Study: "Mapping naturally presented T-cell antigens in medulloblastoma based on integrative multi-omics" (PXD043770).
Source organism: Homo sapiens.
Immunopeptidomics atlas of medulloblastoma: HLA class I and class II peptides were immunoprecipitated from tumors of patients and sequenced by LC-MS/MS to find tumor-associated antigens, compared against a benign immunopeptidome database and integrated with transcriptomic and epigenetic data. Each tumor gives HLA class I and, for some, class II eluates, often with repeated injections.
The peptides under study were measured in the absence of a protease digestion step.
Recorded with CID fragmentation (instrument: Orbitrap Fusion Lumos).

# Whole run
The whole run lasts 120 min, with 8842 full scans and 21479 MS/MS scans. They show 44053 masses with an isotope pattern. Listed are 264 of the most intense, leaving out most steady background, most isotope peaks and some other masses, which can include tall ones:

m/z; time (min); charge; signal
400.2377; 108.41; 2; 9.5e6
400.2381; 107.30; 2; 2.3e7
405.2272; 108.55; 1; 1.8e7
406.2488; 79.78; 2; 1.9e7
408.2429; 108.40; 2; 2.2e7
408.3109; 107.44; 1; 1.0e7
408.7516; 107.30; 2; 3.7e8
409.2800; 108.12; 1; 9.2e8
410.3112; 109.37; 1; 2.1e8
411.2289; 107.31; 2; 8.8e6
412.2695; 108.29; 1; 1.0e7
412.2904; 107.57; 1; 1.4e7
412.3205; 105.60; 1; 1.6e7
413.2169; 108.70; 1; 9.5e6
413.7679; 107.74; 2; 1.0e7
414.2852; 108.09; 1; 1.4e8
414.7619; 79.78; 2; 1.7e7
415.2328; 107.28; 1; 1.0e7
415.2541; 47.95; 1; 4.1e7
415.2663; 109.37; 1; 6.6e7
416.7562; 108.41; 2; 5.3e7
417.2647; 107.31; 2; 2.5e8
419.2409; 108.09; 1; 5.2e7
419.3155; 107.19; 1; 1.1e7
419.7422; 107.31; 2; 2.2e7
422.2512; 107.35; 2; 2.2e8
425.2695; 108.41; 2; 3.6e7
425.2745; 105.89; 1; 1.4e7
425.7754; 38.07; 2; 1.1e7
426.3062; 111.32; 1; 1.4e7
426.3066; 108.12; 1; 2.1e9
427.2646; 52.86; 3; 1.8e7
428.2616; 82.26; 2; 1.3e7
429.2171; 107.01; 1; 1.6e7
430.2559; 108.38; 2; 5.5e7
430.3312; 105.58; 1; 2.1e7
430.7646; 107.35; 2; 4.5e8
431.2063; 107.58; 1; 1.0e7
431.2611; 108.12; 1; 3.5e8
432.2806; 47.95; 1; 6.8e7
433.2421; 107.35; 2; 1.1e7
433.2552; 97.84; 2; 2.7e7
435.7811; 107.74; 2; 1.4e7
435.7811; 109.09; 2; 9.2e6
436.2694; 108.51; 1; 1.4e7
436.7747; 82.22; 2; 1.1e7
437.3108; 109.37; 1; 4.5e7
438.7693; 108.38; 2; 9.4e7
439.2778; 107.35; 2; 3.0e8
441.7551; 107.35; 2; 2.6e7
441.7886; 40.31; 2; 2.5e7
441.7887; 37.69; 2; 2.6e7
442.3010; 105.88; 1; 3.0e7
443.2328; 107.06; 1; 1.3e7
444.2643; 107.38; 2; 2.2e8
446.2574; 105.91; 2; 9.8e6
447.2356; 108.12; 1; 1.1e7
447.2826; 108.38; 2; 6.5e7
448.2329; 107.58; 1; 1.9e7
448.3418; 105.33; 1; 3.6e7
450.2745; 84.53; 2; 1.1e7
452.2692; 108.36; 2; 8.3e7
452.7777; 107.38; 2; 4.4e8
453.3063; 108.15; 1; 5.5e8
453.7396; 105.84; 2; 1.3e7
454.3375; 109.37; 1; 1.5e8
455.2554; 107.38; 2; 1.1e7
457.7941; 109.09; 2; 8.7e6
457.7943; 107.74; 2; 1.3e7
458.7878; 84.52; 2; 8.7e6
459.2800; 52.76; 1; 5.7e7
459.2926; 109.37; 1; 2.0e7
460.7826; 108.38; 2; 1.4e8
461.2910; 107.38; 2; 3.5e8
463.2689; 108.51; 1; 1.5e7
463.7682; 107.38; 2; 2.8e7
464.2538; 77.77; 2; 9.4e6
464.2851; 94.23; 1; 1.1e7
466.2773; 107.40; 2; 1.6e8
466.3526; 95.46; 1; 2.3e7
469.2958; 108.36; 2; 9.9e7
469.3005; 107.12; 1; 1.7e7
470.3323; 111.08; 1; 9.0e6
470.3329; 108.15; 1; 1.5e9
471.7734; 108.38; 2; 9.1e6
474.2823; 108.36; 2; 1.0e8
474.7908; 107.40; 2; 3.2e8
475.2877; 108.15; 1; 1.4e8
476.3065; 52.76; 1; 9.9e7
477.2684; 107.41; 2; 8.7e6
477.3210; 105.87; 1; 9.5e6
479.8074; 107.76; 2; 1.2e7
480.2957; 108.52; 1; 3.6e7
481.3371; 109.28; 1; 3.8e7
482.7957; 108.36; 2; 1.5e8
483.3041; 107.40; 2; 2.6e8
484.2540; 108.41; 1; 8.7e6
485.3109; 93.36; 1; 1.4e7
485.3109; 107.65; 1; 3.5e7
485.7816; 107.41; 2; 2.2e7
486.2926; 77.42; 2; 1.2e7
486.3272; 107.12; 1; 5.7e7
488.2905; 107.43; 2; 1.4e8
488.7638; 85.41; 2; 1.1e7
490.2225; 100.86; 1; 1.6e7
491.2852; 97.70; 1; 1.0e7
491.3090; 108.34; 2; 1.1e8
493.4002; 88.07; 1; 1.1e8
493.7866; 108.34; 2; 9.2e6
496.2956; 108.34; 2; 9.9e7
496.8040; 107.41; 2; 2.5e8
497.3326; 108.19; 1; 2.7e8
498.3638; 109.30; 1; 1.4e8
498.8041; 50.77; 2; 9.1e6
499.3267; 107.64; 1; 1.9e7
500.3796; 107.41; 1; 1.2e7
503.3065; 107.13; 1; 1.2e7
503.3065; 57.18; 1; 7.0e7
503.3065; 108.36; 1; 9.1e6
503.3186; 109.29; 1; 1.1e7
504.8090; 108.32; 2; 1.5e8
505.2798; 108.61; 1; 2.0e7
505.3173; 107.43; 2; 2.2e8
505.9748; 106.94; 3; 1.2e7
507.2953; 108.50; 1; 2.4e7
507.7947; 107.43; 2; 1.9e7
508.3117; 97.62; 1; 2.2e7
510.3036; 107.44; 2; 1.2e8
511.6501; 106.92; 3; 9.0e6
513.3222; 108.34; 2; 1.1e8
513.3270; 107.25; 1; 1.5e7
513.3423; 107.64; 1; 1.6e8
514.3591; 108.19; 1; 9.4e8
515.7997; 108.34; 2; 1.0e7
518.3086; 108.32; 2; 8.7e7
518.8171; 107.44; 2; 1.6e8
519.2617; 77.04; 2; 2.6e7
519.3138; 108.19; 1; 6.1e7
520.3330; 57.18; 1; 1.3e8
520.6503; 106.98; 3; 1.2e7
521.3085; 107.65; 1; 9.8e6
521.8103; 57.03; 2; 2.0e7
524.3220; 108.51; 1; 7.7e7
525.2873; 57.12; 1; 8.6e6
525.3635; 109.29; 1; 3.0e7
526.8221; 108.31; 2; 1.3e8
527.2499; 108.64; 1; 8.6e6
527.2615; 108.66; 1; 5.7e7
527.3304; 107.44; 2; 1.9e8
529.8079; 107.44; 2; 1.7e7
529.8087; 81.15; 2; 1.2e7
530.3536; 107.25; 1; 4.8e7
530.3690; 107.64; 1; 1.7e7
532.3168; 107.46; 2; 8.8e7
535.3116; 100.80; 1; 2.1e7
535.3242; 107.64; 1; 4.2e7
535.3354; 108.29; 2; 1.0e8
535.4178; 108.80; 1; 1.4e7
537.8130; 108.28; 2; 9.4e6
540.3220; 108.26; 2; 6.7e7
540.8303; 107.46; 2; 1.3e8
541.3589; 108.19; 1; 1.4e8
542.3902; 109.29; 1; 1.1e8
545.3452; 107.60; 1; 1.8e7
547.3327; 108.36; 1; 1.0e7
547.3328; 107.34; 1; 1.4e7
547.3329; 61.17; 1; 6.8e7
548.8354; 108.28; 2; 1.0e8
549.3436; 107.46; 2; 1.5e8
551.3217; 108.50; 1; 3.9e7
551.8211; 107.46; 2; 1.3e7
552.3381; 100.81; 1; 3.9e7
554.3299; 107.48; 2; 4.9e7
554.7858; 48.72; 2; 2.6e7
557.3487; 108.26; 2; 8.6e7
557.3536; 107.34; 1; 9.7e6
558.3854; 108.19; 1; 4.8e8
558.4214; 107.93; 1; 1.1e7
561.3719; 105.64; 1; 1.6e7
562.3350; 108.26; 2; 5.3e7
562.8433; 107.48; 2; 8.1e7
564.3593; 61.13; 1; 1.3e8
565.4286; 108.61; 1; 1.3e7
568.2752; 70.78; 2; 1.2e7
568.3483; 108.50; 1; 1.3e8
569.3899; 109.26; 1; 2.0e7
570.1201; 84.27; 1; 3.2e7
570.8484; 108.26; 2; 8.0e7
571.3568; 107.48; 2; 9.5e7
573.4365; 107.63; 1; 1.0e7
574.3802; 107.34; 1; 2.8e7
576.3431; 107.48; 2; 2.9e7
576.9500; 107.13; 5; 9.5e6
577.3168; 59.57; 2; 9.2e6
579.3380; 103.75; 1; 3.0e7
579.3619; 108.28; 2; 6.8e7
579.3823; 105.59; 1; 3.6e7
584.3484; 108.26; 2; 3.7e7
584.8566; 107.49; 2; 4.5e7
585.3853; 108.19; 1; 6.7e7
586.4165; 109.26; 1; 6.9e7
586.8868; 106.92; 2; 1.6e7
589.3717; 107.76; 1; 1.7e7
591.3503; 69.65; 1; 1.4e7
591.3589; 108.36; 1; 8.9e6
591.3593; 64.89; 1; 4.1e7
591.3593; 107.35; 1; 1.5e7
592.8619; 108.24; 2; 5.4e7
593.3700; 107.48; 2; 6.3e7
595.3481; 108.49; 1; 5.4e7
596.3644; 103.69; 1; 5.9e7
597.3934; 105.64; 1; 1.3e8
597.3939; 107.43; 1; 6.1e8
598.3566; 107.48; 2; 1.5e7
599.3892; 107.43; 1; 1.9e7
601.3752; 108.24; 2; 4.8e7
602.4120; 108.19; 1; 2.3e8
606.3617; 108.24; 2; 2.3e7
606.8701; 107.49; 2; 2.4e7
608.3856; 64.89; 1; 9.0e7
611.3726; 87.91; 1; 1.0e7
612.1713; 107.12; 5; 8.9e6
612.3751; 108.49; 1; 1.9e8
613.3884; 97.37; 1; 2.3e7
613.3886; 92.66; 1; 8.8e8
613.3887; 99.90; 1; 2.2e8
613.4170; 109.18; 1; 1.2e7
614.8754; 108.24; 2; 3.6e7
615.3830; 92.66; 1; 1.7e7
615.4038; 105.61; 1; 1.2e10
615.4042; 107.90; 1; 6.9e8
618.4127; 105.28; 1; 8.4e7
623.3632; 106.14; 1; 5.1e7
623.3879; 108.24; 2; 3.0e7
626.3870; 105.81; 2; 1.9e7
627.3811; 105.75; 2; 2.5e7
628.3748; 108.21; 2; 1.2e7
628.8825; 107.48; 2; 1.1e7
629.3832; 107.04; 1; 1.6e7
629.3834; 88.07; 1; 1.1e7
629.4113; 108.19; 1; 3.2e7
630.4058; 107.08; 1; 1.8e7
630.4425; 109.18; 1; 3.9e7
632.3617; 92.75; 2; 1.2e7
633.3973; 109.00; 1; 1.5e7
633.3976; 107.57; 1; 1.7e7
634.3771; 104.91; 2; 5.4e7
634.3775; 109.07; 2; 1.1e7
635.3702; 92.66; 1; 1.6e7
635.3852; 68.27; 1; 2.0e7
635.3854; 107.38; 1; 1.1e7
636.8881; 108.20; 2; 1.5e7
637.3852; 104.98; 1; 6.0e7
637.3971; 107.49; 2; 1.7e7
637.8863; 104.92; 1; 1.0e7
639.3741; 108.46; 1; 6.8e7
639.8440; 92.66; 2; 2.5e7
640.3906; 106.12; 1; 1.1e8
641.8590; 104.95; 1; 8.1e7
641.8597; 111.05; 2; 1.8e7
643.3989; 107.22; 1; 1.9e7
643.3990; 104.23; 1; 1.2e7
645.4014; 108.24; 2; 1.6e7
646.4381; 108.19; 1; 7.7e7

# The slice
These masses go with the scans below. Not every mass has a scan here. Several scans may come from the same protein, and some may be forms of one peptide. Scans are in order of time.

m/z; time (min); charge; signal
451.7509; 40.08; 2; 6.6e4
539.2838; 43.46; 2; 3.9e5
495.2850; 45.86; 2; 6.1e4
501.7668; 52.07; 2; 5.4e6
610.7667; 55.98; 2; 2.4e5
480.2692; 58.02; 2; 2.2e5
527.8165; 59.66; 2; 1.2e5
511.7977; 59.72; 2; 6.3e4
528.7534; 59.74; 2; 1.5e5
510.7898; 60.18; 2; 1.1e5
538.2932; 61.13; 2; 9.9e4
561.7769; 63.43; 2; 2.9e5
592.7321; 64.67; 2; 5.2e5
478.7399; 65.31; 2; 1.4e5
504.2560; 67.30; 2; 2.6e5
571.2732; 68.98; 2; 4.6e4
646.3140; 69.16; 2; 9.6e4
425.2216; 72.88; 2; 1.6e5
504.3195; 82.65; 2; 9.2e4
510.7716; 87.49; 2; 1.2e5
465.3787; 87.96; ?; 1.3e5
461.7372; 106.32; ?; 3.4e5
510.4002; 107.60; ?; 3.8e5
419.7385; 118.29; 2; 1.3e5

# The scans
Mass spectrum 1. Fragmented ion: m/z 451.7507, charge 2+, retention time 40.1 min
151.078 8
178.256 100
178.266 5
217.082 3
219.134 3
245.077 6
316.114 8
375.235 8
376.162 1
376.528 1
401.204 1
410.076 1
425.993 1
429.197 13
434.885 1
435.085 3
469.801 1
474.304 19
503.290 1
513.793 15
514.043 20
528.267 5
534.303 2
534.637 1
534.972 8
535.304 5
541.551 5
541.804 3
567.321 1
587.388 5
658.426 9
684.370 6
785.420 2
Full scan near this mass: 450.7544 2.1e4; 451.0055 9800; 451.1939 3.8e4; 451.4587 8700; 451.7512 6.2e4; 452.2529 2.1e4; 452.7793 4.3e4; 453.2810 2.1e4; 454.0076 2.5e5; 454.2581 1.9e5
Peptide matches:
#1 DEALVRTV (almost certain)
Protein: Ubiquitin-like modifier-activating enzyme 7 (UBA7, P41226)
Assignments: y2 = 219.13; y3 = 375.24; y4 = 474.30; y5 = 587.39; y6 = 658.43; b2 = 245.08; b3 = 316.11; b4 = 429.20; b5 = 528.27; b6 = 684.37; b7 = 785.42; a2 = 217.08; a4 = 401.20

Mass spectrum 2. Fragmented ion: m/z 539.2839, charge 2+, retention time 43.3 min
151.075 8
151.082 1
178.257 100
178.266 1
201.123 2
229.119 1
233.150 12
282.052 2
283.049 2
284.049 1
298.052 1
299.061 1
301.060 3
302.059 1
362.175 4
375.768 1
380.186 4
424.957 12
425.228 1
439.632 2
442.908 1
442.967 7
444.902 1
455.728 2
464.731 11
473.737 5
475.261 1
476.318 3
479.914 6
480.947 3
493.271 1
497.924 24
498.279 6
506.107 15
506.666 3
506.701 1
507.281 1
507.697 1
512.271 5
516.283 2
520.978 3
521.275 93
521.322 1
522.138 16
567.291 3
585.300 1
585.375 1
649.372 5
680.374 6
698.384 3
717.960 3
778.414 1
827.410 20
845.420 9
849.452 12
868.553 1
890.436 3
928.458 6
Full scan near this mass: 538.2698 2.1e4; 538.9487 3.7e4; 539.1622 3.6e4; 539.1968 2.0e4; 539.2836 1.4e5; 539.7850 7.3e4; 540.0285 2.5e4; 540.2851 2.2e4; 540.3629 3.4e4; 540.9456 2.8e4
Peptide matches:
#1 EVAERLM(+15.99)TI (almost certain)
Protein: Voltage-gated potassium channel subunit beta-1 (KCNAB1, Q14722)
Assignments: y2 = 233.15; y3 = 380.19; y4 = 493.27; y5 = 649.37; y6 = 778.41; y7 = 849.45; y7^2 = 425.23; b2 = 229.12; b5 = 585.30; b6 = 698.38; b7 = 845.42; b8^2 = 473.74; y3-H2O = 362.18; y4-H2O = 475.26; y5-CH4SO = 585.38; b5-H2O = 567.29; b6-H2O = 680.37; b7-H2O = 827.41; b8-H2O = 928.46; b8-H2O^2 = 464.73; a2 = 201.12

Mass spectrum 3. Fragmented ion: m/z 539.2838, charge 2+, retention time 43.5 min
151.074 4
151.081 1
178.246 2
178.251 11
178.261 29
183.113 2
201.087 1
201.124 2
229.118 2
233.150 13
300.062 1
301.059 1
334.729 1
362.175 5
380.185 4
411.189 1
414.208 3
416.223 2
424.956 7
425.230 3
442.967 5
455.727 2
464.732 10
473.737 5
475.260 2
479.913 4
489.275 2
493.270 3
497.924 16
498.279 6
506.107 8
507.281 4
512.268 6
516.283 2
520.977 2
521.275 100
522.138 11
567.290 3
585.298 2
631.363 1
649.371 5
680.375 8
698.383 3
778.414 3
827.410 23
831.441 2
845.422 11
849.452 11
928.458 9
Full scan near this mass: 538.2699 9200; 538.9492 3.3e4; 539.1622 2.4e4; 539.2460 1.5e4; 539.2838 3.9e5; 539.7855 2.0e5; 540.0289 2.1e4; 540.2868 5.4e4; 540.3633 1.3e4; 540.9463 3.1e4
The same precursor as scan 2 and at about the same time. Shared peaks include scan 2's b8^2, y2, y3, y4, y5, y6, y7 and y7^2.
Peptide matches:
#1 EVAERLM(+15.99)TI (almost certain)
Protein: Voltage-gated potassium channel subunit beta-1 (KCNAB1, Q14722)
Assignments: y2 = 233.15; y3 = 380.19; y4 = 493.27; y5 = 649.37; y6 = 778.41; y7 = 849.45; y7^2 = 425.23; b2 = 229.12; b5 = 585.30; b6 = 698.38; b7 = 845.42; b8^2 = 473.74; y3-H2O = 362.18; y4-H2O = 475.26; y5-H2O = 631.36; y7-H2O = 831.44; y7-H2O^2 = 416.22; b4-H2O = 411.19; b5-H2O = 567.29; b6-H2O = 680.38; b7-H2O = 827.41; b7-H2O^2 = 414.21; b8-H2O = 928.46; b8-H2O^2 = 464.73; a2 = 201.12

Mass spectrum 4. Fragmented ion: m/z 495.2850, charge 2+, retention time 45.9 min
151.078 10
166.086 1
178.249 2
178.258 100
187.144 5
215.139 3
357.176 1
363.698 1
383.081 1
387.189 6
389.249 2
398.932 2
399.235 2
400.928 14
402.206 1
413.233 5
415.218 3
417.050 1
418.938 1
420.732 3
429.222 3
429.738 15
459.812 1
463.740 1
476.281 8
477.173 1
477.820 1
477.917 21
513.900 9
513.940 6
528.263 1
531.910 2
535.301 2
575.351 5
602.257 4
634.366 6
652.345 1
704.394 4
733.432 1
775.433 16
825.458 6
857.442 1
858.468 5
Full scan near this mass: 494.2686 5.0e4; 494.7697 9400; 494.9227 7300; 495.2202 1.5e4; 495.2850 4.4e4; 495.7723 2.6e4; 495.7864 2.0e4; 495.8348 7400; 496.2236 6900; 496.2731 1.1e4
Peptide matches:
#1 TLAEVSTRL (almost certain)
Protein: Serine/threonine-protein kinase SIK1 (SIK1, P57059)
Assignments: y3 = 389.25; y4 = 476.28; y5 = 575.35; y6 = 704.39; y7 = 775.43; b2 = 215.14; b4 = 415.22; b8 = 858.47; b8^2 = 429.74; b8-H2O^2 = 420.73; a2 = 187.14; AEVS internal = 387.19
Likely co-fragmented peptide: GEAVVNRVF (2+, m/z 495.77): y1 = 166.09; b4 = 357.18; y4 = 535.30; y5 = 634.37; y6 = 733.43; b8 = 825.46

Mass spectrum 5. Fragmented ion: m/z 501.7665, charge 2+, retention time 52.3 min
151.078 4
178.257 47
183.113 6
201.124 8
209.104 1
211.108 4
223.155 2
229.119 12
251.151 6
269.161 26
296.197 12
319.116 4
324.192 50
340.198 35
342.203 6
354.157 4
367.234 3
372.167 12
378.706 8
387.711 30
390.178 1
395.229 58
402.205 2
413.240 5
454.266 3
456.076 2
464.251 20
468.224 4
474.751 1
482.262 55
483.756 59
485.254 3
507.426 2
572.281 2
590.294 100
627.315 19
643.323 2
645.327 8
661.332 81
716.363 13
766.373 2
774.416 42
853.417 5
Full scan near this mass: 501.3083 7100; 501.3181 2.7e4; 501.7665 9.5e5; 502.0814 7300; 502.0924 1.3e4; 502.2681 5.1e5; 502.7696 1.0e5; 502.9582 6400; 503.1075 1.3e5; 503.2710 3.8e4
Peptide matches:
#1 EVIASYAHL (almost certain)
Protein: von Willebrand factor (VWF, P04275)
Assignments: y2 = 269.16; y3 = 340.20; y5 = 590.29; y6 = 661.33; y7 = 774.42; y7^2 = 387.71; b2 = 229.12; b3 = 342.20; b4 = 413.24; y2-H2O = 251.15; y4-H2O = 485.25; y5-H2O = 572.28; y6-H2O = 643.32; y7-H2O^2 = 378.71; b2-H2O = 211.11; b3-H2O = 324.19; b4-H2O = 395.23; b5-H2O = 482.26; b6-H2O = 645.33; b7-H2O = 716.36; b8-H2O = 853.42; a2 = 201.12; AH internal = 209.10; YAH internal = 372.17

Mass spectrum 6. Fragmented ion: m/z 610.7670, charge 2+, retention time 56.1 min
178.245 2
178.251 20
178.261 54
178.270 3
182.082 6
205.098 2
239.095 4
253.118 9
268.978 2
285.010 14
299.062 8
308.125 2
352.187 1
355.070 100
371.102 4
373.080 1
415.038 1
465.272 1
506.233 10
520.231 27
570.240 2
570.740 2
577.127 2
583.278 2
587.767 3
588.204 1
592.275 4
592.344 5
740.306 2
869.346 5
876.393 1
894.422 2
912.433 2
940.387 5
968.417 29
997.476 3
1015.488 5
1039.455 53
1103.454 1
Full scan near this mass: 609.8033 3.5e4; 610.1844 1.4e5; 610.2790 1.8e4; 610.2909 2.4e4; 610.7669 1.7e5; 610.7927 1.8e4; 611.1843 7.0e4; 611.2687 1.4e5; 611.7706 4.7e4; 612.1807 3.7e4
Peptide matches:
#1 YEHFYEVAY (almost certain)
Protein: Nardilysin (NRDC, O43847)
Assignments: y1 = 182.08; y2 = 253.12; y3 = 352.19; b5 = 740.31; b6 = 869.35; b7 = 968.42; b8 = 1039.46; b8^2 = 520.23

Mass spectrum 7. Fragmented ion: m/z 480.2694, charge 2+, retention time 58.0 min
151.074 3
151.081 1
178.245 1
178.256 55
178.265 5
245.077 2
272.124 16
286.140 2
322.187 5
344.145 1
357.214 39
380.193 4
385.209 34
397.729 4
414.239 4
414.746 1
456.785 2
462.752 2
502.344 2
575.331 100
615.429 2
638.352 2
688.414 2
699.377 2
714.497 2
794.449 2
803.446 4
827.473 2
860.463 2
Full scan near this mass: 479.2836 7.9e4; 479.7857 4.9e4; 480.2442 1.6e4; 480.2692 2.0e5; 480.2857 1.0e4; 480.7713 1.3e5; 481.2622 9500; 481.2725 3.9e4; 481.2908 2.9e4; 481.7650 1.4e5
Peptide matches:
#1 VGDIPGVRF (almost certain)
Protein: Small ribosomal subunit protein uS12 (RPS23, P62266)
Assignments: y2 = 322.19; y5 = 575.33; y6 = 688.41; y7 = 803.45; y8 = 860.46; b3 = 272.12; b4 = 385.21; b7 = 638.35; b8 = 794.45; b8^2 = 397.73; a4 = 357.21; GDI internal = 286.14

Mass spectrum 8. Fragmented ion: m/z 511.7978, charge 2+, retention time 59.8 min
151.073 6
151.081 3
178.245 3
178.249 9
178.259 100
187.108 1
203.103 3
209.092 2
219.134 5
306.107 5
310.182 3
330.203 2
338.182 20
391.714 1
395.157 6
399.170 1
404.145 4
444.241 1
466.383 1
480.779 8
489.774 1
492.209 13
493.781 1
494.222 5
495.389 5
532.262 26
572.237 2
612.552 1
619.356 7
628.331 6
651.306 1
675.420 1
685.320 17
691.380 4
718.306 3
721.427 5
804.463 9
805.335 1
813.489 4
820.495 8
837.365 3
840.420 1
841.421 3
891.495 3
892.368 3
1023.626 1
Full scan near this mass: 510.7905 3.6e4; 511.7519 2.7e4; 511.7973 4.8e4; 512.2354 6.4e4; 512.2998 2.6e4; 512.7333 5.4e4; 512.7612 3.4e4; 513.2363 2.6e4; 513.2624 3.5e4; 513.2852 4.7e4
Peptide matches:
#1 TTVNKFLSL (highly likely)
Protein: U3 small nucleolar RNA-associated protein NOL7 (NOL7, Q9UMY1)
Assignments: y2 = 219.13; y6 = 721.43; y7 = 820.50; b2 = 203.10; b6 = 691.38; b7 = 804.46; b8 = 891.50

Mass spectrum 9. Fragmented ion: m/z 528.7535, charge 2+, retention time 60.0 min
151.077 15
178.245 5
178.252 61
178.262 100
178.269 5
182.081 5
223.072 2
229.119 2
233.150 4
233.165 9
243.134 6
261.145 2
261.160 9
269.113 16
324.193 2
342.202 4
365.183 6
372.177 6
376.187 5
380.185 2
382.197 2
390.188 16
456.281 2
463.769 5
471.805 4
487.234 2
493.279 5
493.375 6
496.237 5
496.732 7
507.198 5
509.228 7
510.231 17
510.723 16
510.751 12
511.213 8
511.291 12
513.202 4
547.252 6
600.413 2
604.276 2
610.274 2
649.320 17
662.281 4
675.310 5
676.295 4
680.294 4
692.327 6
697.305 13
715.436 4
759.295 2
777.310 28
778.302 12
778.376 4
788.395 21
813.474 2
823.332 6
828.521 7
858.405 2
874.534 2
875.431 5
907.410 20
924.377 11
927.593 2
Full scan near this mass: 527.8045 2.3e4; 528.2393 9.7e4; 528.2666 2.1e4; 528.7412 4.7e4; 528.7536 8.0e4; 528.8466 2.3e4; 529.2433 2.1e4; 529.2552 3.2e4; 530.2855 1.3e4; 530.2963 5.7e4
Peptide matches:
#1 VEFNNAISY (highly likely)
Protein: Paired amphipathic helix protein Sin3b (SIN3B, O75182)
Assignments: y1 = 182.08; y2 = 269.11; y3 = 382.20; b2 = 229.12; b3 = 376.19; b5 = 604.28; b6 = 675.31; b7 = 788.40; b8 = 875.43; b8-NH3 = 858.41

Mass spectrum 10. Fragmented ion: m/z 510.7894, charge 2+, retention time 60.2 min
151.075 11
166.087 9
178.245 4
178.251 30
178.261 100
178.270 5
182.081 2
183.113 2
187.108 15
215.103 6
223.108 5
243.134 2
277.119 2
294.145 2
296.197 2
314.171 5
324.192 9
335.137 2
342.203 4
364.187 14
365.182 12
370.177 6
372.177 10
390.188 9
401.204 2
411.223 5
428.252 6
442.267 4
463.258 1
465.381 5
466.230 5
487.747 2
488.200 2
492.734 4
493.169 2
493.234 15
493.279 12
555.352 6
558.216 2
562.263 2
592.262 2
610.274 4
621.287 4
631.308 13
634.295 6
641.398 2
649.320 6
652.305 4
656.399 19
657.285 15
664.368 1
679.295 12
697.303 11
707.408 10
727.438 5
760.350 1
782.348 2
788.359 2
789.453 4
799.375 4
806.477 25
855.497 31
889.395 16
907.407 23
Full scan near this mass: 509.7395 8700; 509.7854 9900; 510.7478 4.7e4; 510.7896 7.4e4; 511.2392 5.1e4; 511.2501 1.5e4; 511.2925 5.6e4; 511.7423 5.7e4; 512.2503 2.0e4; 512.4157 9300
Peptide matches:
#1 DVVKLTAQF (almost certain)
Protein: Splicing factor 3A subunit 1 (SF3A1, Q15459)
Assignments: y1 = 166.09; y2 = 294.15; y3 = 365.18; y4 = 466.23; y6 = 707.41; y7 = 806.48; b2 = 215.10; b3 = 314.17; b4 = 442.27; b5 = 555.35; b6 = 656.40; b7 = 727.44; b8 = 855.50; b8^2 = 428.25; y2-NH3 = 277.12; y7-NH3 = 789.45; a2 = 187.11

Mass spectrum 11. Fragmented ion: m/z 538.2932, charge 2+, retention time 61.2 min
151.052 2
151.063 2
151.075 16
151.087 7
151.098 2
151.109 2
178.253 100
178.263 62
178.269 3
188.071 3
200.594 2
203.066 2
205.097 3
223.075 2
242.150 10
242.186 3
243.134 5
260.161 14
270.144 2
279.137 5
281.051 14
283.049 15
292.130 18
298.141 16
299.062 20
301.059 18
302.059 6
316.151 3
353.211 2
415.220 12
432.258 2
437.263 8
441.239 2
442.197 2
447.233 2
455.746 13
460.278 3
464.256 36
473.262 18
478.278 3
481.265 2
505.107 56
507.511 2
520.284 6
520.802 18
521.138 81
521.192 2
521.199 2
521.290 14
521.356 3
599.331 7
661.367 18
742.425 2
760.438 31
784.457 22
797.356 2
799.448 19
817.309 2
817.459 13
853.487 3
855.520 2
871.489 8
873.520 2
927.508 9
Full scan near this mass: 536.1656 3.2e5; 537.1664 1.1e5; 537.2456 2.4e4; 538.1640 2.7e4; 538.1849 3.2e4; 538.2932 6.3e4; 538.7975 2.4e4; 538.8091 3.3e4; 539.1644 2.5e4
Peptide matches:
#1 DSIVKIQSW (almost certain)
Protein: Ras GTPase-activating-like protein IQGAP2 (IQGAP2, Q13576)
Assignments: y1 = 205.10; y2 = 292.13; y5 = 661.37; y6 = 760.44; y7 = 873.52; y7^2 = 437.26; b2 = 203.07; b3 = 316.15; b4 = 415.22; b7 = 784.46; b8 = 871.49; y6-H2O = 742.43; b3-H2O = 298.14

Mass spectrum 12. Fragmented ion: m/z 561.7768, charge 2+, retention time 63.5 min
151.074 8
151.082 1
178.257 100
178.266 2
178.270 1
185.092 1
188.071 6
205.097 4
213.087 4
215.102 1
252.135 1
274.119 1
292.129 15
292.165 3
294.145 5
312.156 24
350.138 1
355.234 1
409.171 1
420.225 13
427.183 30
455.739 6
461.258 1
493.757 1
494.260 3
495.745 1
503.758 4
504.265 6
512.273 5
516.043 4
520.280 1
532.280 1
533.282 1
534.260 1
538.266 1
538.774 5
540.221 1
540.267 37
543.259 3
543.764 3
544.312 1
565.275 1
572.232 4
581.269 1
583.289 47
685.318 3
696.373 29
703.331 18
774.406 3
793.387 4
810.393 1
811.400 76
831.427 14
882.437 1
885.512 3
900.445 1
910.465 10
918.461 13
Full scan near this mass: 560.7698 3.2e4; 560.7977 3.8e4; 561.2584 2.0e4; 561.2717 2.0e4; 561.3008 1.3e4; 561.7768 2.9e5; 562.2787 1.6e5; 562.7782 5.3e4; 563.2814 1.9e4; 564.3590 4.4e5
Peptide matches:
#1 DPVDIYKSW (almost certain)
Protein: Ras GTPase-activating-like protein IQGAP1 (IQGAP1, P46940)
Assignments: y1 = 205.10; y2 = 292.13; y3 = 420.23; y4 = 583.29; y5 = 696.37; y6 = 811.40; y7 = 910.47; y7^2 = 455.74; y8^2 = 504.27; b2 = 213.09; b3 = 312.16; b4 = 427.18; b5 = 540.27; b6 = 703.33; b7 = 831.43; b8 = 918.46; y2-H2O = 274.12; y4-H2O = 565.28; y6-H2O = 793.39; b3-H2O = 294.15; b4-H2O = 409.17; b6-H2O = 685.32; b8-H2O = 900.45; a2 = 185.09; a5 = 512.27; VD internal = 215.10; YK internal = 292.17; DIYK internal = 520.28

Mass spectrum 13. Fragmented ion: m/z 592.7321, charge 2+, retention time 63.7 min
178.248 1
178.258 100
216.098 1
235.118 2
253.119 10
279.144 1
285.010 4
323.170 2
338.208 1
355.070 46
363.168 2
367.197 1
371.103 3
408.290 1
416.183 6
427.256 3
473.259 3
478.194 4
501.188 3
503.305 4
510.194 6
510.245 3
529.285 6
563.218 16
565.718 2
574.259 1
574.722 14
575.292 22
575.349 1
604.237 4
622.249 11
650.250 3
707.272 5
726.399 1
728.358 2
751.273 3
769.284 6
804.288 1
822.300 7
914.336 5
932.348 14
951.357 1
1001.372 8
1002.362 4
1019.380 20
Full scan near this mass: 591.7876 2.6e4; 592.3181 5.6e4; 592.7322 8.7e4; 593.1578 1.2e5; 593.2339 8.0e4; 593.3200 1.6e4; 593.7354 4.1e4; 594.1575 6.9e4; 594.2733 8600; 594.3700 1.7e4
Peptide matches:
#1 NTFDGSM(+15.99)YSF (almost certain)
Protein: von Willebrand factor (VWF, P04275)
Assignments: y2 = 253.12; y3 = 416.18; y4 = 563.22; y5 = 650.25; y6 = 707.27; y7 = 822.30; b2 = 216.10; b3 = 363.17; b4 = 478.19; b6 = 622.25; b7 = 769.28; b8 = 932.35; b9 = 1019.38; y7-H2O = 804.29; y8-H2O = 951.36; b6-H2O = 604.24; b7-H2O = 751.27; b8-H2O = 914.34; b9-H2O = 1001.37; b9-NH3 = 1002.36

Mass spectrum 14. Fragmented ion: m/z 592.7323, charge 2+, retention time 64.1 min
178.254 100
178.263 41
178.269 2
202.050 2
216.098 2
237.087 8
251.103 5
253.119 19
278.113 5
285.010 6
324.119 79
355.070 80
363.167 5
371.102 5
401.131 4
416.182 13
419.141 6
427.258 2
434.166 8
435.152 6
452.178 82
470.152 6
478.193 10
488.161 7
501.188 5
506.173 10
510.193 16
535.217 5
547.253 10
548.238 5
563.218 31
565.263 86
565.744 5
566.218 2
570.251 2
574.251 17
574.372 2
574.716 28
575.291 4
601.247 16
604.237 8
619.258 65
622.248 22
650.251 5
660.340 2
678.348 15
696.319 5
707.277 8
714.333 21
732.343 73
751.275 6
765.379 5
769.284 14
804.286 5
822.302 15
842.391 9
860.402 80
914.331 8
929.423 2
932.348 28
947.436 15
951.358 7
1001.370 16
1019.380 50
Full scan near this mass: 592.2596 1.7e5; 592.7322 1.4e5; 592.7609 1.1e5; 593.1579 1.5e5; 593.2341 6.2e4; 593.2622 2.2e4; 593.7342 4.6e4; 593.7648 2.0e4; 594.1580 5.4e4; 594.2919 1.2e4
Same precursor as scan 13 and at about the same time. Recurring here: that scan's b8, b9, y2, y3, y4, y5, y6 and y7.
Peptide matches:
#1 NTFDGSM(+15.99)YSF (almost certain)
Protein: von Willebrand factor (VWF, P04275)
Assignments: y2 = 253.12; y3 = 416.18; y4 = 563.22; y5 = 650.25; y6 = 707.28; y7 = 822.30; b2 = 216.10; b3 = 363.17; b4 = 478.19; b5 = 535.22; b6 = 622.25; b7 = 769.28; b8 = 932.35; b9 = 1019.38; y7-H2O = 804.29; y8-H2O = 951.36; b6-H2O = 604.24; b7-H2O = 751.28; b8-H2O = 914.33; b9-H2O = 1001.37

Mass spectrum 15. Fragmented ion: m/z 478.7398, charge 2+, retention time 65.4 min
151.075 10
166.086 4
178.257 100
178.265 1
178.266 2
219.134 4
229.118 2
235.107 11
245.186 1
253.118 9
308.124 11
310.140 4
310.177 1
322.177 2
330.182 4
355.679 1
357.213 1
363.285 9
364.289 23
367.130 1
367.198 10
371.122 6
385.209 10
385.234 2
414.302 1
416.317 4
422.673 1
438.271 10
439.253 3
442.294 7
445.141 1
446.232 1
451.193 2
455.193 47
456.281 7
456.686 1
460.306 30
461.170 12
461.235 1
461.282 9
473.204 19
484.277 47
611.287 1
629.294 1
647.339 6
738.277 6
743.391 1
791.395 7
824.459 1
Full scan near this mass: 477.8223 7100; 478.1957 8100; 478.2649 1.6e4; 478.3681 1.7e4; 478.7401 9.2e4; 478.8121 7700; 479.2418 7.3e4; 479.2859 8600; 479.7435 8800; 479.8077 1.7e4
Peptide matches:
#1 EVVGVYGSF (almost certain)
Protein: Diacylglycerol kinase epsilon (DGKE, P52429)
Assignments: y1 = 166.09; y2 = 253.12; y3 = 310.14; y4 = 473.20; y6 = 629.29; b2 = 229.12; b4 = 385.21; b5 = 484.28; b6 = 647.34; b8 = 791.40; y2-H2O = 235.11; y4-H2O = 455.19; y6-H2O = 611.29; b3-H2O = 310.18; b4-H2O = 367.20; a4 = 357.21; a5 = 456.28; YGS internal = 308.12

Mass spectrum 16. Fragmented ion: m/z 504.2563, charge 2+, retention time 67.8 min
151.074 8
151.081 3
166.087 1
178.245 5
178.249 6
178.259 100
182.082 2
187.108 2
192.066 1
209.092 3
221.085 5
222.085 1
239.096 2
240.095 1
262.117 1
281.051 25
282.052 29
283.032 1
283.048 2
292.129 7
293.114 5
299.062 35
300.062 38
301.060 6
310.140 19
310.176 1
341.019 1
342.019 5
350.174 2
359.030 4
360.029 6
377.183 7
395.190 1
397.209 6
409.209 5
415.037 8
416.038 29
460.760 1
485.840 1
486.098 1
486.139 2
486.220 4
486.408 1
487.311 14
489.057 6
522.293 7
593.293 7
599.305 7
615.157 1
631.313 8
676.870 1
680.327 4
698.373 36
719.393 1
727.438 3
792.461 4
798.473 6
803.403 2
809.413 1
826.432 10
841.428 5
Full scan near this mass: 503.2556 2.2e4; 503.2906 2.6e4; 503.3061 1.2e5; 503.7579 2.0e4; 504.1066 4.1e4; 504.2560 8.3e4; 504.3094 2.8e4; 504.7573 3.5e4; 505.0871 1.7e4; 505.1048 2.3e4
Peptide matches:
#1 DELQLVQY (almost certain)
Protein: Protocadherin Fat 1 (FAT1, Q14517)
Assignments: y1 = 182.08; y2 = 310.14; y3 = 409.21; y4 = 522.29; b4 = 486.22; b5 = 599.31; b6 = 698.37; b7 = 826.43; y2-H2O = 292.13; y2-NH3 = 293.11; b7-NH3 = 809.41

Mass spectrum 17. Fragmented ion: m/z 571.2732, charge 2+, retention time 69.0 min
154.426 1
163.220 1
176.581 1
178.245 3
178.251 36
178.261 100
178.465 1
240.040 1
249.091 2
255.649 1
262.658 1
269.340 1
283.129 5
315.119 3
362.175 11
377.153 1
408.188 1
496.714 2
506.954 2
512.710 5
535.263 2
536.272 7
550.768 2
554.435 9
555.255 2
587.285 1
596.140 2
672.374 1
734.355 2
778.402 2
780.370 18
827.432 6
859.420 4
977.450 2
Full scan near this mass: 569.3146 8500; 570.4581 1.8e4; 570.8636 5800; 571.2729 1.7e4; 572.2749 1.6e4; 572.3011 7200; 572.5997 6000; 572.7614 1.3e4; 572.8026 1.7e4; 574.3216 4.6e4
Peptide matches:
#1 M(+15.99)TIPQFQNF (highly likely)
Protein: COMM domain-containing protein 6 (COMMD6, Q7Z4G1)
Assignments: y3 = 408.19; y4 = 555.26; y6 = 780.37; b2 = 249.09; b3 = 362.18; b5 = 587.29; b6 = 734.36

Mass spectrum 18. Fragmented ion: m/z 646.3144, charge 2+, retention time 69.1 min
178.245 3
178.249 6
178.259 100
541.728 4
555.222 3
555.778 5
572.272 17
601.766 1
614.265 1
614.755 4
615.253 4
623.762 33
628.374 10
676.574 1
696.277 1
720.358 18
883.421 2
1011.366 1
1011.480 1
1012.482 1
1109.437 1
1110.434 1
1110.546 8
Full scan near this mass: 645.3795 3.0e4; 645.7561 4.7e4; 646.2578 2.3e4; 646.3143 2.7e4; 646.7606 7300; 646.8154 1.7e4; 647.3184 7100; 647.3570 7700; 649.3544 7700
Peptide matches:
#1 EVSQYIYQVY (highly likely)
Protein: AP-2 complex subunit beta (AP2B1, P63010)
Assignments: y4 = 572.27; b6 = 720.36; b7 = 883.42; b8 = 1011.48; b9 = 1110.55; b8 iso1 = 1012.48

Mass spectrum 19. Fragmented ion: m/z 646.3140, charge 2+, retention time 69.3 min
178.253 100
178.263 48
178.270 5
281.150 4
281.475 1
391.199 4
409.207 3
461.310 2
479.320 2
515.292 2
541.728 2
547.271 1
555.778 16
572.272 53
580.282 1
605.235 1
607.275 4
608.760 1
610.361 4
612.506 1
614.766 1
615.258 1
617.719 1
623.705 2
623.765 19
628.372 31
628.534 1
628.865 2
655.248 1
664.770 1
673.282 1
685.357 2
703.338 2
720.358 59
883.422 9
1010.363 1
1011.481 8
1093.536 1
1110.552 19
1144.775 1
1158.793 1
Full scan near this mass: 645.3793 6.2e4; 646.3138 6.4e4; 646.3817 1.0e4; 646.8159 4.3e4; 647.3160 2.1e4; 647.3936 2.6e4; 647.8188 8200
Same precursor as scan 18 and at about the same time. Recurring here: scan 18's b6, b7, b8, b9 and y4.
Peptide matches:
#1 EVSQYIYQVY (almost certain)
Protein: AP-2 complex subunit beta (AP2B1, P63010)
Assignments: y2 = 281.15; y3 = 409.21; y4 = 572.27; y5 = 685.36; b5 = 607.28; b6 = 720.36; b7 = 883.42; b8 = 1011.48; b9 = 1110.55; y3-H2O = 391.20; b6-NH3 = 703.34

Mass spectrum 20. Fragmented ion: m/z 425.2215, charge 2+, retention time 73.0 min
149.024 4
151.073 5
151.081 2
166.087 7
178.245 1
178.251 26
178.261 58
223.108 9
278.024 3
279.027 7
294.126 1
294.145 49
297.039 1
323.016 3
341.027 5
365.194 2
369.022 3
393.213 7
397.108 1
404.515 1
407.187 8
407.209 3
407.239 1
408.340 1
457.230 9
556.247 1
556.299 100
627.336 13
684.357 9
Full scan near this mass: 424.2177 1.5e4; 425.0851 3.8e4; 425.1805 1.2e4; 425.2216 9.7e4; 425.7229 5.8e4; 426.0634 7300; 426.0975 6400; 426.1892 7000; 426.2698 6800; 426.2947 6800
Peptide matches:
#1 DEVLVAGF (almost certain)
Protein: Small ribosomal subunit protein uS12 (RPS23, P62266)
Assignments: y1 = 166.09; y2 = 223.11; y3 = 294.15; y4 = 393.21; b4 = 457.23; b5 = 556.30; b6 = 627.34; b7 = 684.36

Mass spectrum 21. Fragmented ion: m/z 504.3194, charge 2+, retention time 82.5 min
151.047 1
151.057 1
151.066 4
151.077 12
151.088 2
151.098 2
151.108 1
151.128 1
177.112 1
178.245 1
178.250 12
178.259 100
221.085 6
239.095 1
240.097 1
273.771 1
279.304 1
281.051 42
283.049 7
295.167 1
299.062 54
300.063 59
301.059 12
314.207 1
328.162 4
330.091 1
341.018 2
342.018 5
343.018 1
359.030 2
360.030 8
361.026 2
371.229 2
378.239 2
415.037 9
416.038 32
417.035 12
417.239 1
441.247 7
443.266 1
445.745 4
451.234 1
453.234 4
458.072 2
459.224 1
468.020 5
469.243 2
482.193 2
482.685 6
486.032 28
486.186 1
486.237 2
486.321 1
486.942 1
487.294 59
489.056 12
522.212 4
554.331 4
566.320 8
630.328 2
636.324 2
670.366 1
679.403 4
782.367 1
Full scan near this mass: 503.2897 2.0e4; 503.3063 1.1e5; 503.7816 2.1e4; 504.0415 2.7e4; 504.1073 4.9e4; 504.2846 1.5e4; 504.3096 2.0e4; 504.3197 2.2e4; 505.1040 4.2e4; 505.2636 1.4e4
Peptide matches: not identified

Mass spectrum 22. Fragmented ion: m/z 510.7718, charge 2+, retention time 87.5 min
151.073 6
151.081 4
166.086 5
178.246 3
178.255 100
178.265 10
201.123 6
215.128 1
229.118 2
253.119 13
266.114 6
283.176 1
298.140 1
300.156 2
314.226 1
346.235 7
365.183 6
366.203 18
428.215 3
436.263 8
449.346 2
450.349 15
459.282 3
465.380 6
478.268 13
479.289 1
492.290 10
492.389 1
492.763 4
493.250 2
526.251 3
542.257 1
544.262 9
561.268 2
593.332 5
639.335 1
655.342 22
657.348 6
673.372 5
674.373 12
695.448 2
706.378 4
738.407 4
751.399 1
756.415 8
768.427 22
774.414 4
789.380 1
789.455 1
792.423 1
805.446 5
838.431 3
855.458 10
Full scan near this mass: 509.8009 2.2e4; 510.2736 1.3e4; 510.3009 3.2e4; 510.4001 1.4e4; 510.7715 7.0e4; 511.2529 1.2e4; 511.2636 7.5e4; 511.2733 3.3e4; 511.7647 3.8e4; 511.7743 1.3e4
Peptide matches:
#1 DIAQNILSF (almost certain)
Protein: Erythroid differentiation-related factor 1 (EDRF1, Q3B7T1)
Assignments: y1 = 166.09; y2 = 253.12; y3 = 366.20; y4 = 479.29; y5 = 593.33; y7 = 792.42; b2 = 229.12; b3 = 300.16; b4 = 428.22; b5 = 542.26; b6 = 655.34; b7 = 768.43; b8 = 855.46; y7-H2O = 774.41; b7-NH3 = 751.40; b8-NH3 = 838.43; a2 = 201.12

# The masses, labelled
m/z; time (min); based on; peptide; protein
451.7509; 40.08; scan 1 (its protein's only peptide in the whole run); DEALVRTV; UBA7 (rests on one peptide)
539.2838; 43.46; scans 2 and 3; EVAERLM(+15.99)TI; KCNAB1
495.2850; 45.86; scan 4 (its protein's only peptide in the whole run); TLAEVSTRL; SIK1 (rests on one peptide)
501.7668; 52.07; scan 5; EVIASYAHL; VWF
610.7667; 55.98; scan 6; YEHFYEVAY; NRDC
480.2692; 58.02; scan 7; VGDIPGVRF; RPS23
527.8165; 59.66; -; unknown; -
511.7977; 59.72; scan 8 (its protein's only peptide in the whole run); TTVNKFLSL; NOL7 (rests on one peptide)
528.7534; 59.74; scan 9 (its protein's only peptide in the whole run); VEFNNAISY; SIN3B (rests on one peptide)
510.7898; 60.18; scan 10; DVVKLTAQF; SF3A1
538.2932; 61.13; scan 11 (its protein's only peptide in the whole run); DSIVKIQSW; IQGAP2 (rests on one peptide)
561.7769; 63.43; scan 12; DPVDIYKSW; IQGAP1
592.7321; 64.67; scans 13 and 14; NTFDGSM(+15.99)YSF; VWF
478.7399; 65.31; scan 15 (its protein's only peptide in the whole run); EVVGVYGSF; DGKE (rests on one peptide)
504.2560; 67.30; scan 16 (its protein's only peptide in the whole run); DELQLVQY; FAT1 (rests on one peptide)
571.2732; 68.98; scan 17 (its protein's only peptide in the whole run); M(+15.99)TIPQFQNF; COMMD6 (rests on one peptide)
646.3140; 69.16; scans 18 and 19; EVSQYIYQVY; AP2B1
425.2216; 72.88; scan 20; DEVLVAGF; RPS23
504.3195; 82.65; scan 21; unknown; -
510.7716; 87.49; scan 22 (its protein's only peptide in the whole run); DIAQNILSF; EDRF1 (rests on one peptide)
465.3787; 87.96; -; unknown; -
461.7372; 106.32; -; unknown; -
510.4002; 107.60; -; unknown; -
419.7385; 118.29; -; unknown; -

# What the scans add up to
- Scans 5, 13 and 14: 2 peptides of von Willebrand factor (VWF, P04275). These scans cover residues 44-53 and 2175-2183 of its 2813 residues.
- Scans 7 and 20: 2 peptides of Small ribosomal subunit protein uS12 (RPS23, P62266). These scans cover residues 98-105 and 112-120 of its 143 residues.